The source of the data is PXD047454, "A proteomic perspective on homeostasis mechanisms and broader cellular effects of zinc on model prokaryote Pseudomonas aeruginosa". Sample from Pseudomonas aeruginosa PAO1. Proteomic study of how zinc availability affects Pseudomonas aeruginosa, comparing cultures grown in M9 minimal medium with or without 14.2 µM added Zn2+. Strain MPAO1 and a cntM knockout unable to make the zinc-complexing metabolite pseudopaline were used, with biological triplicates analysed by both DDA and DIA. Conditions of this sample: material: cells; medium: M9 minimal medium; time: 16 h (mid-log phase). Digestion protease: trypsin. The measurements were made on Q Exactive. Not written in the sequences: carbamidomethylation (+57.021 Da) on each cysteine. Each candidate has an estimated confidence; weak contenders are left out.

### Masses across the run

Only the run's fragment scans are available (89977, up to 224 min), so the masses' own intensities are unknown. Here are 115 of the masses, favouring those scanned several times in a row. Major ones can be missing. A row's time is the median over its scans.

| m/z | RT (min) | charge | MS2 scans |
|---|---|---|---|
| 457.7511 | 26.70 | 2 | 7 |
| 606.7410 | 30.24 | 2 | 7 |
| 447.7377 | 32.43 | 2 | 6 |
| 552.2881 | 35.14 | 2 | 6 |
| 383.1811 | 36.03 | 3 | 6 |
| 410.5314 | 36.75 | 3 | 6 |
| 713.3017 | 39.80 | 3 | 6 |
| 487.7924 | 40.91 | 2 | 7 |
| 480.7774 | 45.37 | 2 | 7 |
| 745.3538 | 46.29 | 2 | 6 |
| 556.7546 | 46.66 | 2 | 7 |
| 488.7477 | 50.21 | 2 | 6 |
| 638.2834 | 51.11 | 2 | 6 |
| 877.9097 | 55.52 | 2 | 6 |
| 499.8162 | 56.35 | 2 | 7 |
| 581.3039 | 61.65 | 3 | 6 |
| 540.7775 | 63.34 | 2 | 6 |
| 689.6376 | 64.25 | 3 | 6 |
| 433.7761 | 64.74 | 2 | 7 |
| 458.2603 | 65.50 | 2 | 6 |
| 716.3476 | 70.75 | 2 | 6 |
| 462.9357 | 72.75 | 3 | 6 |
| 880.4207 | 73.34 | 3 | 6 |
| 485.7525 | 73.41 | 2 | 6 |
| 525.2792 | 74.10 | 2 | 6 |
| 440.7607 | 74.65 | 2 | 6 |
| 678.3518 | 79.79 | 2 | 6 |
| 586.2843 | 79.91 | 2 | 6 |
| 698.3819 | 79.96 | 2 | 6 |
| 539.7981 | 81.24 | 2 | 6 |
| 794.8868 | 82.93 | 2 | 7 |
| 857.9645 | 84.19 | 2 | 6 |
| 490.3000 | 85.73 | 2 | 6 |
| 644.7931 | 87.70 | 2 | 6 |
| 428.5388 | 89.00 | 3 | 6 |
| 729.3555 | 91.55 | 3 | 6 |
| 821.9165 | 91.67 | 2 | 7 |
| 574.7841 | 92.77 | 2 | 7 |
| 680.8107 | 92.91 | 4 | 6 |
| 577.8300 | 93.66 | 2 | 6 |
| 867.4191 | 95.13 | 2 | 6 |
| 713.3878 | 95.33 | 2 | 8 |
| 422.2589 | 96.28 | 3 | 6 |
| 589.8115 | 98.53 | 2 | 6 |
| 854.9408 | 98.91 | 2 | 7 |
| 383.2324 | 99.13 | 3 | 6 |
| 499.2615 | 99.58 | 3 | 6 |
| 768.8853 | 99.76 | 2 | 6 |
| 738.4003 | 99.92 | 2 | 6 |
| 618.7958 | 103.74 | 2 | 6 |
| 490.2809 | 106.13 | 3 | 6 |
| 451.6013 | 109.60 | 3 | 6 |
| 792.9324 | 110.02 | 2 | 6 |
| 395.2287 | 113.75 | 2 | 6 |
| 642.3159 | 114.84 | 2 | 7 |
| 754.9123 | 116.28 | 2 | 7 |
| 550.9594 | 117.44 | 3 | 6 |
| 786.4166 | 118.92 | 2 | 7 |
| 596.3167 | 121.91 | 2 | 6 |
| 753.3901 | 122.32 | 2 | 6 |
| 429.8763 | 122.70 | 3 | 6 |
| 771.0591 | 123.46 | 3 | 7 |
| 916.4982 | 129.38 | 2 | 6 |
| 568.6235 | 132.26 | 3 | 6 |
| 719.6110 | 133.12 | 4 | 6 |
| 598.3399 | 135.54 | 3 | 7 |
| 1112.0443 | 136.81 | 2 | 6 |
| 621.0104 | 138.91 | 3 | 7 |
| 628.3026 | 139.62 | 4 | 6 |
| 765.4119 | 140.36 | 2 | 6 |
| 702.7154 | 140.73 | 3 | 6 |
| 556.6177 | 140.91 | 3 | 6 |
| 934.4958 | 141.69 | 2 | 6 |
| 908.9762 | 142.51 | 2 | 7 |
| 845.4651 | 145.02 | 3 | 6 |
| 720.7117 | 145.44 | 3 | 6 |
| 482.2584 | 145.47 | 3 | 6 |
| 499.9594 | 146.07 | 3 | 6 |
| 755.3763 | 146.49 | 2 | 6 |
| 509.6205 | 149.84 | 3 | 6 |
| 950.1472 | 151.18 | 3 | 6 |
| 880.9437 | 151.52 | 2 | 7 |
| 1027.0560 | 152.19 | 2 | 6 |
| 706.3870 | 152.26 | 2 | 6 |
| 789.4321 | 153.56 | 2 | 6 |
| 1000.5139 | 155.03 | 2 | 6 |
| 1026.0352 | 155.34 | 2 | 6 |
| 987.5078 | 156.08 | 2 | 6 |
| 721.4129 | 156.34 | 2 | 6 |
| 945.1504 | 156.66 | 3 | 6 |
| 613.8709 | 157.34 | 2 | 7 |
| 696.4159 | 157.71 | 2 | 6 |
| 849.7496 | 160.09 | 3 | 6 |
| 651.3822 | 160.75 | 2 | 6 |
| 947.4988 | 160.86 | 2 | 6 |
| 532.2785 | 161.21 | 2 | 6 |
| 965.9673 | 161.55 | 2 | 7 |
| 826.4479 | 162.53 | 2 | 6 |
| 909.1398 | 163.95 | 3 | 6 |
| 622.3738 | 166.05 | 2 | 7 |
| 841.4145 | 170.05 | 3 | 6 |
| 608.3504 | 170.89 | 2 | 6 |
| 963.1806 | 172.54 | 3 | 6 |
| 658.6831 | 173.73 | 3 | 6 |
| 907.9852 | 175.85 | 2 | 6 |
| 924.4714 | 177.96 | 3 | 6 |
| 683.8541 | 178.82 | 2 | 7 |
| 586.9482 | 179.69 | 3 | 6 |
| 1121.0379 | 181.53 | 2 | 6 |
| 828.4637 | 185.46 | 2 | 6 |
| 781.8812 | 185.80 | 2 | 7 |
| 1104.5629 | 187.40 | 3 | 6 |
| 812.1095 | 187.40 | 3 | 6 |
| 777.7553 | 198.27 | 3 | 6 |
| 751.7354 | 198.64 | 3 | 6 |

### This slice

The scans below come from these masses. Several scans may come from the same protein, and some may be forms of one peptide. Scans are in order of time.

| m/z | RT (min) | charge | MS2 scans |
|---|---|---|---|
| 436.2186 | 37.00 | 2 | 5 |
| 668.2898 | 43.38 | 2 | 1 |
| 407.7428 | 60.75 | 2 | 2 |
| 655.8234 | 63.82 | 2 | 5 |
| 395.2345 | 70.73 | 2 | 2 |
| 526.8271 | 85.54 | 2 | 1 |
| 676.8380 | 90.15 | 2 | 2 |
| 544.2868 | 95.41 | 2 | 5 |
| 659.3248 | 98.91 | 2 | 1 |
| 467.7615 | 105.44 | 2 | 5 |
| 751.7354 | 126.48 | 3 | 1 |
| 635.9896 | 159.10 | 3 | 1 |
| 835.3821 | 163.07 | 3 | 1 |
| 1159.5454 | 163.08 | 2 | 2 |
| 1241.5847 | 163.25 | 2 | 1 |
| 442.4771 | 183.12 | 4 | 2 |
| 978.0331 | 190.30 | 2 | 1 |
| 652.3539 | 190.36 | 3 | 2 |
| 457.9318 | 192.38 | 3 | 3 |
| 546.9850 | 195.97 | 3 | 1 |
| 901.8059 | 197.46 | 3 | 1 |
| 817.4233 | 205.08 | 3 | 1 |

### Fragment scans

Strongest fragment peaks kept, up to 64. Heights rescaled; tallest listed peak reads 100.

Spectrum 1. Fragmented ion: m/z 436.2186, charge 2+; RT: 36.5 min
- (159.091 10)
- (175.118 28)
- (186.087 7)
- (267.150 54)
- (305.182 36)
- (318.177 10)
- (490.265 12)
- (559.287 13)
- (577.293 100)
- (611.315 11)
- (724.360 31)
Suggested sequence: FFSGQGTK
How sure: secure
Annotation: y3 +GTK at 305.18, y5 +GQ at 490.27, y6 +S at 577.29, y7 +F at 724.36, y6-18 at 559.29, a2 at 267.15, GQ internal at 186.09

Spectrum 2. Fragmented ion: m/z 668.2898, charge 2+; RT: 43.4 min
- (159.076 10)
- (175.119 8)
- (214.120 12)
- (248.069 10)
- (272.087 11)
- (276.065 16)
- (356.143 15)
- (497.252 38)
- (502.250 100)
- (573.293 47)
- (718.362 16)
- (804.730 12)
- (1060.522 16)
Suggested sequence: DCSSAELAPEEK
How sure: probable
Annotation: y4 at 502.25, y5 +A at 573.29, y10 at 1060.52, b2 +DC at 276.07, a2 at 248.07, SA internal at 159.08, PEE internal at 356.14

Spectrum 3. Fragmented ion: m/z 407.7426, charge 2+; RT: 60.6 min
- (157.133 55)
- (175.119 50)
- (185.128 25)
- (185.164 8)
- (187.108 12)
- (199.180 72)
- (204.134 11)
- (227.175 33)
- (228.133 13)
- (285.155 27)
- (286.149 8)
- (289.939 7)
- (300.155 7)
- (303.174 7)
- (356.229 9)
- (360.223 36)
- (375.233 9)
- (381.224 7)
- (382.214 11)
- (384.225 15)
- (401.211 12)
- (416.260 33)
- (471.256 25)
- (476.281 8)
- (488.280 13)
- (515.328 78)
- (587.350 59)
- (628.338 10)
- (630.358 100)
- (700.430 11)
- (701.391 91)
Suggested sequence: IADVLQR
How sure: probable
Annotation: y1 +R at 175.12, y2 +Q at 303.17, y3 +L at 416.26, y4 +V at 515.33, y5 +D at 630.36, y6 +A at 701.39, b2 +IA at 185.13, b3 +D at 300.16, y2-17 at 286.15, a2 at 157.13
Another precursor seems to contribute: LLVQGVGK, charge 2, m/z 407.26; its peaks: y2 at 204.13, b2 at 227.18, y4 at 360.22, y5 at 488.28, y6 at 587.35, y7 at 700.43

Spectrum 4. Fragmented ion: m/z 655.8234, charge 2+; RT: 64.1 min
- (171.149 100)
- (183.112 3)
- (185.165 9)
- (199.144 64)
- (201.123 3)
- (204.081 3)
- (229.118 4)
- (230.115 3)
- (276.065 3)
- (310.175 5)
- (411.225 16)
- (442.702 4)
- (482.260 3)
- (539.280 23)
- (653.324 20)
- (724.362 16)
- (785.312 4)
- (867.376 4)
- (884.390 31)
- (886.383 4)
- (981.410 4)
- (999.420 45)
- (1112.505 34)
Suggested sequence: VVLDCANGATYK
How sure: secure
Annotation: y2 +YK at 310.18, y3 +T at 411.23, y4 +A at 482.26, y5 +G at 539.28, y6 +N at 653.32, y7 +A at 724.36, y8 +C at 884.39, y8^2 at 442.70, y9 +D at 999.42, y10 +L at 1112.51, b2 +VV at 199.14, y8-17 at 867.38, y9-18 at 981.41, a2 at 171.15, LD-28 internal at 201.12, LD internal at 229.12, GAT internal at 230.12, DC internal at 276.07

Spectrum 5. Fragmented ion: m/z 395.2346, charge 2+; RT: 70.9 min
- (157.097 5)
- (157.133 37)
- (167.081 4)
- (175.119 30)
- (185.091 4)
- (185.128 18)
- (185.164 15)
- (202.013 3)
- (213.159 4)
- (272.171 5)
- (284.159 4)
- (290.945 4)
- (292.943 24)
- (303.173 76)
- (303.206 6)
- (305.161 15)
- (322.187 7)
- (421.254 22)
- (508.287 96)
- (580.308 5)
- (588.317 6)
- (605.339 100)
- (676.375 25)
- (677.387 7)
Suggested sequence: IAPSVFR
How sure: secure
Annotation: y1 +R at 175.12, y2 +F at 322.19, y3 +V at 421.25, y4 +S at 508.29, y5 +P at 605.34, y5^2 at 303.17, y6 +A at 676.38, b2 +IA at 185.13, y2-17 at 305.16, y5-17 at 588.32, a2 at 157.13, PS-28 internal at 157.10, PS-18 internal at 167.08, PS internal at 185.09, PSV internal at 284.16

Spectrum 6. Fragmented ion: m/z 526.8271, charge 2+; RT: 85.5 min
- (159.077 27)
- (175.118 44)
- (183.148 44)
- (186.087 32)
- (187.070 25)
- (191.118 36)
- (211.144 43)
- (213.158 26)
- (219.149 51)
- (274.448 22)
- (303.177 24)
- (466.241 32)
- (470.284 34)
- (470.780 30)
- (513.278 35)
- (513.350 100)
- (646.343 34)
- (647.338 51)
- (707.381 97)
Suggested sequence: none found

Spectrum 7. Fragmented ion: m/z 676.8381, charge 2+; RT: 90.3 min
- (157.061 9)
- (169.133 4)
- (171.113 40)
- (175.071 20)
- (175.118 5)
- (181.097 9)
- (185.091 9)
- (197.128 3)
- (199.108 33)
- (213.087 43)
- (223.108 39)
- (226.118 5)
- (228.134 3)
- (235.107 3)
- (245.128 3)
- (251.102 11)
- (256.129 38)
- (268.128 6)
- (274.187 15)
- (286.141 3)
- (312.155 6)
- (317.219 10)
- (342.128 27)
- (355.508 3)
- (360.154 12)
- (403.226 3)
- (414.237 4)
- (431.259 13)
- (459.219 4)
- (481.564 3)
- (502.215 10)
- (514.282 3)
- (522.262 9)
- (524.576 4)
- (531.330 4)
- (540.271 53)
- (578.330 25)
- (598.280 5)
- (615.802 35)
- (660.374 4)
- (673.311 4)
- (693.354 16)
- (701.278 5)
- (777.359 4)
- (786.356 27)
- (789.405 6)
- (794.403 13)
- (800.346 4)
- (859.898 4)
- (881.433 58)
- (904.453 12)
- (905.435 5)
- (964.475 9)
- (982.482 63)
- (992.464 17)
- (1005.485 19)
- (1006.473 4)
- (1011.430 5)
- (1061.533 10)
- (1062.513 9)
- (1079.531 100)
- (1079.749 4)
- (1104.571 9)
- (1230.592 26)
Suggested sequence: SSVPTSTDFNGLK
How sure: secure
Annotation: y3 +GLK at 317.22, y4 +N at 431.26, y5 +F at 578.33, y6 +D at 693.35, y7 +T at 794.40, y8 +S at 881.43, y9 +T at 982.48, y10 +P at 1079.53, y10^2 at 540.27, b2 +SS at 175.07, y4-17 at 414.24, y9-18 at 964.48, y10-18 at 1061.53, y10-17 at 1062.51, b2-18 at 157.06, b3-18 at 256.13, GL internal at 171.11, PT-18 internal at 181.10, PT internal at 199.11, PTS-18 internal at 268.13, PTS internal at 286.14, PTSTD internal at 502.22
Another precursor seems to contribute: VPDFPEDPQTDEEKEVR, charge 3, m/z 677.32; its peaks: y1 at 175.12, b2 at 197.13, y2 at 274.19, b3 at 312.16, y3 at 403.23, b4 at 459.22, y6 at 789.41, b7 at 800.35, y8 at 1005.49, y10 at 1230.59

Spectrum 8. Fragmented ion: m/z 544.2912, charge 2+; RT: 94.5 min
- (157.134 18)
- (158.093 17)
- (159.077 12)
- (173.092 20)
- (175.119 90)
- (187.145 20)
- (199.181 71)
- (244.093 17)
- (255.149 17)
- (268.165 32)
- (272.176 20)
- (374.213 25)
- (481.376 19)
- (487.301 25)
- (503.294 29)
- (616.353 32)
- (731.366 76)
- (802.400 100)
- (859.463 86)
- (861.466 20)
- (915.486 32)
Suggested sequence: ATLADELAQR
How sure: secure
Annotation: y1 +R at 175.12, y3 +AQ at 374.21, y4 +L at 487.30, y5 +E at 616.35, y6 +D at 731.37, y7 +A at 802.40, y8 +L at 915.49, b2 +AT at 173.09, y1-17 at 158.09, b3-18 at 268.17

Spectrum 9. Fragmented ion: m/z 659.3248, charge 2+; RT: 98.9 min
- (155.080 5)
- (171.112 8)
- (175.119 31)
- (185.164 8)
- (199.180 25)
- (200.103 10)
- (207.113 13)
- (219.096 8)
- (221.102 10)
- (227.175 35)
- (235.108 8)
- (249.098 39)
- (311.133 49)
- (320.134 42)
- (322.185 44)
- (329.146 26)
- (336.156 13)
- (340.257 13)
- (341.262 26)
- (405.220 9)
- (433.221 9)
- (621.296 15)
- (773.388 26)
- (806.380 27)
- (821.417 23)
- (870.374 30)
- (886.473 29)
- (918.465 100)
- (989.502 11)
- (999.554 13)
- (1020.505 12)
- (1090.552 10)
Suggested sequence: EAQAPSLPSDFR
How sure: secure
Annotation: y1 +R at 175.12, y2 +F at 322.19, y5 +PSD at 621.30, y7 +SL at 821.42, y8 +P at 918.47, y9 +A at 989.50, b3 +EAQ at 329.15, b3-18 at 311.13, AQ internal at 200.10

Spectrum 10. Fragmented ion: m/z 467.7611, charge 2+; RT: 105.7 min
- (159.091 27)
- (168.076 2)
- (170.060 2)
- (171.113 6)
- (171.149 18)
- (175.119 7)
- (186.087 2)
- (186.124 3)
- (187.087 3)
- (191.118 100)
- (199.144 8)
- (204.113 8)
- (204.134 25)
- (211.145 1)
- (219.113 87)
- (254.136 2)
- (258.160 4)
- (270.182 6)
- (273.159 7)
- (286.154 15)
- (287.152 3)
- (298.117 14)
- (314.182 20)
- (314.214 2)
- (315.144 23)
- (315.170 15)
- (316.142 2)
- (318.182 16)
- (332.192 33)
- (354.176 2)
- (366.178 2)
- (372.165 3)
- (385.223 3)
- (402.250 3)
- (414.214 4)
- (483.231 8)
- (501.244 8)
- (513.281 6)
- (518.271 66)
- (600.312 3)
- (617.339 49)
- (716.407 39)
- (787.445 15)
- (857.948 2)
Suggested sequence: FAVVWQGK
How sure: secure
Annotation: y2 +GK at 204.13, y3 +Q at 332.19, y4 +W at 518.27, y5 +V at 617.34, y6 +V at 716.41, y7 +A at 787.45, b2 +FA at 219.11, b3 +V at 318.18, y2-18 at 186.12, y3-18 at 314.18, y3-17 at 315.17, y4-17 at 501.24, y5-17 at 600.31, a2 at 191.12, AV internal at 171.11, VV-28 internal at 171.15, QG internal at 186.09, VV internal at 199.14, VW-28 internal at 258.16, AVV internal at 270.18, VW internal at 286.15, WQ-28 internal at 287.15, WQ internal at 315.14, WQG internal at 372.17, VVW internal at 385.22, VWQ internal at 414.21, VVWQ internal at 513.28, imm. W at 159.09

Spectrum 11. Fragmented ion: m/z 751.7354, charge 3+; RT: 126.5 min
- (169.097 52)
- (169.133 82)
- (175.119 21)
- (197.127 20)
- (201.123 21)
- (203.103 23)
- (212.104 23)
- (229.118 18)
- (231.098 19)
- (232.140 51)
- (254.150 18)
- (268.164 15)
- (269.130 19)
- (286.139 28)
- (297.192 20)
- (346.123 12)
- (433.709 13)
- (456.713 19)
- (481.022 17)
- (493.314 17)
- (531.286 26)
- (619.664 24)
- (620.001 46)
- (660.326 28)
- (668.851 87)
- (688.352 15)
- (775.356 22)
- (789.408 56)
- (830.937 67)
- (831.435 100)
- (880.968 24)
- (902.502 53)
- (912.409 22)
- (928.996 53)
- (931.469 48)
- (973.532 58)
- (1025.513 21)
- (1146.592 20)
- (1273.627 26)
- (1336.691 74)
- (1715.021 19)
Suggested sequence: EVPAPVGGPLPLTLHDEPSATR
How sure: probable
Annotation: y1 +R at 175.12, y5 at 531.29, y6 +E at 660.33, y7 +D at 775.36, y8 +H at 912.41, y8^2 at 456.71, y9 +L at 1025.51, y12 +PLT at 1336.69, y12^2 at 668.85, y16^2 at 830.94, y18^2 +PV at 929.00, b2 +EV at 229.12, a2 at 201.12, GGP internal at 212.10, PVG internal at 254.15, VPA internal at 268.16, y16^2 M+1 at 831.44

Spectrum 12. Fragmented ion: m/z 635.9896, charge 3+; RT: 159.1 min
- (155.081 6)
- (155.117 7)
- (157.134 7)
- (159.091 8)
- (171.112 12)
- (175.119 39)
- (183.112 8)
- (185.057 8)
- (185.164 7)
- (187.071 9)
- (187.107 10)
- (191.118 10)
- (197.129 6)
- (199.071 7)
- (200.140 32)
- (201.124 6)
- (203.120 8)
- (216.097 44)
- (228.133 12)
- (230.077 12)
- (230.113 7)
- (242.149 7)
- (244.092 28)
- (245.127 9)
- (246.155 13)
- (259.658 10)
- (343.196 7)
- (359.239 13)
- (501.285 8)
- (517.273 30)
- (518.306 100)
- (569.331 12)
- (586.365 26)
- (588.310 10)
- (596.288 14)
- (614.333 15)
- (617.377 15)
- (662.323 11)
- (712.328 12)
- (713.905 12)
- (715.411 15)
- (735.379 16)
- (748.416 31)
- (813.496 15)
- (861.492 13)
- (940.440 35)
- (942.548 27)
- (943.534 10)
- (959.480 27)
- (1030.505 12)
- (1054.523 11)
Suggested sequence: not identified

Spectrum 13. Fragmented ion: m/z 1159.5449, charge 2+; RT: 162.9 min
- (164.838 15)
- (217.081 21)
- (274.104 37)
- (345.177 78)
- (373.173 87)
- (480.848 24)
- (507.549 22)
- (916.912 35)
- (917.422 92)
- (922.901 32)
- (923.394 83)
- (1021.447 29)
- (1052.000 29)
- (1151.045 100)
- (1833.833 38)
Suggested sequence: not identified

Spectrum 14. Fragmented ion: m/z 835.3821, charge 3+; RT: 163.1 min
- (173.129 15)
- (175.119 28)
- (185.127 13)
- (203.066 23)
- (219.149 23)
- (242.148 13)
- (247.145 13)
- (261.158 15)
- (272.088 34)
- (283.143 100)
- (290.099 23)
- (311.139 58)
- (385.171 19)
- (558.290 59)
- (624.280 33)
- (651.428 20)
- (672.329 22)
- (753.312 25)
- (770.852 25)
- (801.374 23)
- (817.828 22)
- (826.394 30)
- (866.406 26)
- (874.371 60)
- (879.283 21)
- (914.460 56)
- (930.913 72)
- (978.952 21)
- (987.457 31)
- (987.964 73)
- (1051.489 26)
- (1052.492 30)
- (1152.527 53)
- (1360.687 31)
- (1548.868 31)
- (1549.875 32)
Suggested sequence: SDSLQLILEDTDGTQLETSCTR, carrying a sodium ion in place of a proton (+21.982 Da) at an undetermined site
How sure: probable
Annotation: y1 +R at 175.12, y5 at 624.28, y6 +E at 753.31, y7 +L at 866.41, y10 +GTQ at 1152.53, y14^2 at 817.83, y15^2 +L at 874.37, y16^2 +I at 930.91, y17^2 +L at 987.46, y18^2 +Q at 1051.49, b2 +SD at 203.07, b3 +S at 290.10, y17-17^2 at 978.95, b3-18 at 272.09, b4-18 at 385.17, LQ internal at 242.15, y17^2 M+1 at 987.96

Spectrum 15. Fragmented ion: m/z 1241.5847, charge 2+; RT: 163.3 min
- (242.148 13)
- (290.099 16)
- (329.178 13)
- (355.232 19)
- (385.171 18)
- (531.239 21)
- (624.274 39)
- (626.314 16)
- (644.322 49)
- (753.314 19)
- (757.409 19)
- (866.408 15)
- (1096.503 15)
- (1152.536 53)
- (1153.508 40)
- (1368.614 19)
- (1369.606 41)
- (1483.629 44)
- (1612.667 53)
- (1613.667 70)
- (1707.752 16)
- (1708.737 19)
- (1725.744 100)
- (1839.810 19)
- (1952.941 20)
Compared with scan 14, this peptide measures about 21.97 Da lighter. The peaks in common include that scan's b3, y5, y6, y7 and y10.
Suggested sequence: SDSLQLILEDTDGTQLETSCTR
How sure: secure
Annotation: y5 at 624.27, y6 +E at 753.31, y7 +L at 866.41, y10 +GTQ at 1152.54, y12 +TD at 1368.61, y13 +D at 1483.63, y14 +E at 1612.67, y15 +L at 1725.74, b3 +SDS at 290.10, b5 +LQ at 531.24, b6 +L at 644.32, b7 +I at 757.41, y15-18 at 1707.75, y15-17 at 1708.74, b4-18 at 385.17, b6-18 at 626.31, LQ internal at 242.15, SLQ internal at 329.18, LQL internal at 355.23, y14 M+1 at 1613.67

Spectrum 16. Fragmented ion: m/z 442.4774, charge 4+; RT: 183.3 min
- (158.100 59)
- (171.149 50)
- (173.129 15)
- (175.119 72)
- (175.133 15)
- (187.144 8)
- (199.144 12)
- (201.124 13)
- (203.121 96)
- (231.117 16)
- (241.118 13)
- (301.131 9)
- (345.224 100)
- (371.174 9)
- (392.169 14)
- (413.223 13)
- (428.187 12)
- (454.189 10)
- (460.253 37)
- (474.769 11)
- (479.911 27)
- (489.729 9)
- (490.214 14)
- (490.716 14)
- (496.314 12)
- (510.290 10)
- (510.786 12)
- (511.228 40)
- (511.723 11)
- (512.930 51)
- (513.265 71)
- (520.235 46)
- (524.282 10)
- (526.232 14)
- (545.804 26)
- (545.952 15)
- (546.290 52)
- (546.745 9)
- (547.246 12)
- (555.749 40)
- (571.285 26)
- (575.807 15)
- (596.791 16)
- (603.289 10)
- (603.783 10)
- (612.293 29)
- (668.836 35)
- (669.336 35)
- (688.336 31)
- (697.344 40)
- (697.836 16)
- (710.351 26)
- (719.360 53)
Suggested sequence: none found

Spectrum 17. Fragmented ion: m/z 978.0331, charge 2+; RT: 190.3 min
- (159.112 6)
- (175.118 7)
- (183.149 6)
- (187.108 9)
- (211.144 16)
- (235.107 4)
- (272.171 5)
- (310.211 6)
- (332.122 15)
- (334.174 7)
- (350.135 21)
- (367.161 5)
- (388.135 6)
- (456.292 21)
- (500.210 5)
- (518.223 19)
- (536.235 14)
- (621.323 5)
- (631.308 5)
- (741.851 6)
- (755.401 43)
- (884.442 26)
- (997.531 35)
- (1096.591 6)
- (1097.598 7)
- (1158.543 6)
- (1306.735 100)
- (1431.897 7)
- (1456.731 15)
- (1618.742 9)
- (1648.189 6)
Suggested sequence: SVFSDLPLVIEPSDLAPR
How sure: probable
Annotation: y1 +R at 175.12, y2 +P at 272.17, y4 +LA at 456.29, y7 +PSD at 755.40, y8 +E at 884.44, y9 +I at 997.53, y10 +V at 1096.59, y12 +PL at 1306.74, b2 +SV at 187.11, b3 +F at 334.17, b5 +SD at 536.24, b5-18 at 518.22, b6-18 at 631.31, a2 at 159.11, LP-28 internal at 183.15, LP internal at 211.14, FS internal at 235.11, PLV internal at 310.21, FSD-18 internal at 332.12, FSD internal at 350.14, y10 M+1 at 1097.60

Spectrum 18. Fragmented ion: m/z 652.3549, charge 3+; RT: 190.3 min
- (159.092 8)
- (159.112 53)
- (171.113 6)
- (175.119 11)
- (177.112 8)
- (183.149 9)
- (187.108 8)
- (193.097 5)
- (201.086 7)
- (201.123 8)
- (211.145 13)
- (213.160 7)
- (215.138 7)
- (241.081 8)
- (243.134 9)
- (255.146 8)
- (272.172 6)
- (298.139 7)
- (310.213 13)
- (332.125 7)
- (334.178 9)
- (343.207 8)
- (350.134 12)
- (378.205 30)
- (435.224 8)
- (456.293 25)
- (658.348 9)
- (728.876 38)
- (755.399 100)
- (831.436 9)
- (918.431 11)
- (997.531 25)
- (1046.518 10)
Same neutral mass as scan 17, at another charge and at about the same time. Shared peaks include that scan's b2, b3, y1, y2, y4, y7 and y9.
Suggested sequence: SVFSDLPLVIEPSDLAPR
How sure: secure
Annotation: y1 +R at 175.12, y2 +P at 272.17, y3 +A at 343.21, y4 +L at 456.29, y6 +SD at 658.35, y7 +P at 755.40, y7^2 at 378.21, y9 +IE at 997.53, b2 +SV at 187.11, b3 +F at 334.18, y2-17 at 255.15, a2 at 159.11, LP-28 internal at 183.15, LP internal at 211.15, LV internal at 213.16, IE-28 internal at 215.14, IE internal at 243.13, PLV internal at 310.21, FSD-18 internal at 332.13, FSD internal at 350.13

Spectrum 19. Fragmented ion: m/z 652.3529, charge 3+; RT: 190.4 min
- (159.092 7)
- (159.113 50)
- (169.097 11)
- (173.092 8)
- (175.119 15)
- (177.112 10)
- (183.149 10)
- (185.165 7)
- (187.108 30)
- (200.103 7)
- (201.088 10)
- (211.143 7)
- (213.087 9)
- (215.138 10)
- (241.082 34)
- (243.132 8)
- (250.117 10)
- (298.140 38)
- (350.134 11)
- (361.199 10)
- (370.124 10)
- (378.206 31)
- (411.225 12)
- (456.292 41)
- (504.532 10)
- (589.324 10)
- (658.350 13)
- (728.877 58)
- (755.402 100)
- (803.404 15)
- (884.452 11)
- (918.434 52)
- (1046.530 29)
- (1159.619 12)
The same precursor as scan 18 and at about the same time. Shared peaks include that scan's b2, y1, y4, y6, y7 and y7^2.
Suggested sequence: SVFSDLPLVIEPSDLAPR
How sure: probable
Annotation: y1 +R at 175.12, y4 +LAP at 456.29, y6 +SD at 658.35, y7 +P at 755.40, y7^2 at 378.21, y8 +E at 884.45, b2 +SV at 187.11, b2-18 at 169.10, a2 at 159.11, LP-28 internal at 183.15, LP internal at 211.14, IE-28 internal at 215.14, IE internal at 243.13, FSD internal at 350.13

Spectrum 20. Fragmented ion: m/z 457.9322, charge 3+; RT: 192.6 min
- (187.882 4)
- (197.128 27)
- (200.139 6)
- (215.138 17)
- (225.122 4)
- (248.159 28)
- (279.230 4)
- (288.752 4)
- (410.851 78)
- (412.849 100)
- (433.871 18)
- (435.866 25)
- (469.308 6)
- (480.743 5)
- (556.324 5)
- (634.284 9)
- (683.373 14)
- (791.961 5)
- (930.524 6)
Suggested sequence: no confident match

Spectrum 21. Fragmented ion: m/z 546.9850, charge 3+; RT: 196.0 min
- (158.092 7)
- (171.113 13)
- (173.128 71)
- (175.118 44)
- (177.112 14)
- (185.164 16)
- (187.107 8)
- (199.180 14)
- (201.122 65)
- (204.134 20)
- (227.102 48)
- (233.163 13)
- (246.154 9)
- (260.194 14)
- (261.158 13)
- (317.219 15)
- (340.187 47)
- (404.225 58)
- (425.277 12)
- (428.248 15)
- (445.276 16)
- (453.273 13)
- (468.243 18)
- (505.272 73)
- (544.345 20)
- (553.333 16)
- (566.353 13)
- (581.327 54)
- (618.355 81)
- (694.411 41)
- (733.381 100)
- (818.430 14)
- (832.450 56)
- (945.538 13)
Suggested sequence: LGAPELILVDLTSAAR
How sure: secure
Annotation: y1 +R at 175.12, y2 +A at 246.15, y4 +SA at 404.23, y5 +T at 505.27, y6 +L at 618.36, y7 +D at 733.38, y8 +V at 832.45, y9 +L at 945.54, b2 +LG at 171.11, b5 +APE at 468.24, b6 +L at 581.33, b7 +I at 694.41, y1-17 at 158.09, a6 at 553.33, PE internal at 227.10, PEL internal at 340.19, PELI internal at 453.27, PELIL internal at 566.35

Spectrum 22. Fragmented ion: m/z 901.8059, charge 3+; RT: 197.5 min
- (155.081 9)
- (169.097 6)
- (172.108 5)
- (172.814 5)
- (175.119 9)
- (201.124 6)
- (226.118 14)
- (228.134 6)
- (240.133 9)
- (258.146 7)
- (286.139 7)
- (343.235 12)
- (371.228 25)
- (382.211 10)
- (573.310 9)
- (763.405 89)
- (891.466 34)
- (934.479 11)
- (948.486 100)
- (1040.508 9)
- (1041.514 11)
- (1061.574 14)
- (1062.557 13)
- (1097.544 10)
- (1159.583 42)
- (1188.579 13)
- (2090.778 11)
Suggested sequence: LSGLPALADDSGLAVDFLGGAPGIYSAR
How sure: uncertain
Not ruled out: ISGLPALADDSGLAVDFLGGAPGIYSAR (uncertain)
These differ only by I and L, which have the same mass.
Annotation, taking the likeliest candidate: y1 +R at 175.12, y7 at 763.41, y7^2 at 382.21, y9 +GA at 891.47, y10 +G at 948.49, y11 +L at 1061.57, b2 +LS at 201.12, b3 +G at 258.15, b4 +L at 371.23, b12 at 1097.54, b3-18 at 240.13, a4 at 343.24, PG internal at 155.08, PA internal at 169.10, GAP internal at 226.12, LGG internal at 228.13, AVD internal at 286.14

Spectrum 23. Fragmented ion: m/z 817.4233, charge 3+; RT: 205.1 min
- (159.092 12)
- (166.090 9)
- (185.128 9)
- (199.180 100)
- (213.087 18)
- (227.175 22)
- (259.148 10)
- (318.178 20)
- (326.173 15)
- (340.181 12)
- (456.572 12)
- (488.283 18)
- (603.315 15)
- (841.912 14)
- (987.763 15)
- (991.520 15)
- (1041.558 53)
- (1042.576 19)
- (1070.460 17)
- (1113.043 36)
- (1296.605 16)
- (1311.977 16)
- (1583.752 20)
Suggested sequence: unassigned

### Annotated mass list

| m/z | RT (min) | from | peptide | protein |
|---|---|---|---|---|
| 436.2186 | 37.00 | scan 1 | FFSGQGTK | glmM |
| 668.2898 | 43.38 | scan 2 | DCSSAELAPEEK | PA0387 |
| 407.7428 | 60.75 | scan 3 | IADVLQR | - |
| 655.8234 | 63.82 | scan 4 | VVLDCANGATYK | glmM |
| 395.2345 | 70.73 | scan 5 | IAPSVFR | glmM |
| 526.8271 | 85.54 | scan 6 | unlabelled | - |
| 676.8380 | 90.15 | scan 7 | SSVPTSTDFNGLK | glmM |
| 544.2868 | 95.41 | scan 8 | ATLADELAQR | retS |
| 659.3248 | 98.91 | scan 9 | EAQAPSLPSDFR | retS |
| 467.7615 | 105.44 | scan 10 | FAVVWQGK | Topoisomerase II (G3XCX8) |
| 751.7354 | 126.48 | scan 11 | EVPAPVGGPLPLTLHDEPSATR | rhdA |
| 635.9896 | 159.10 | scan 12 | unlabelled | - |
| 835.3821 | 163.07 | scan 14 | SDSLQLILEDTDGTQLETSCTR + a sodium ion in place of a proton (+21.982 Da) (site open) | Topoisomerase II (G3XCX8) |
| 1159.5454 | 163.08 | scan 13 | unlabelled | - |
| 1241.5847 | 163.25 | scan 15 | SDSLQLILEDTDGTQLETSCTR | Topoisomerase II (G3XCX8) |
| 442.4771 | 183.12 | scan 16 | unlabelled | - |
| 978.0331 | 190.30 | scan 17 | SVFSDLPLVIEPSDLAPR | rhdA |
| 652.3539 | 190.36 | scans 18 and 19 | SVFSDLPLVIEPSDLAPR | rhdA |
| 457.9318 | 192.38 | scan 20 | unlabelled | - |
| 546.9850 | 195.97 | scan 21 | LGAPELILVDLTSAAR | rhdA |
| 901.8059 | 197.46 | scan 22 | LSGLPALADDSGLAVDFLGGAPGIYSAR (I or L uncertain) | PA0387 |
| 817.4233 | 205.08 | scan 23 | unlabelled | - |

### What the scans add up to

- Scans 1, 4, 5 and 7: 4 peptides of Phosphoglucosamine mutase (glmM, Q9HV50). These scans cover residues 112-119 and 163-194 of its 445 residues.
- Scans 2 and 22: 2 peptides of dITP/XTP pyrophosphatase (PA0387, Q9I6A8). These scans cover residues 62-89 and 167-178 of its 197 residues.
- Scans 8 and 9: 2 peptides of histidine kinase (retS, Q9HUV7). These scans cover residues 775-784 and 798-809 of its 942 residues.
- Scans 10, 14 and 15: 2 peptides of Topoisomerase II (PA0900, G3XCX8). These scans cover residues 2-31 of its 96 residues.
- Scans 11, 17, 18, 19 and 21: 3 peptides of Thiosulfate sulfurtransferase (rhdA, Q9HUK9). These scans cover residues 2-35 and 130-151 of its 271 residues.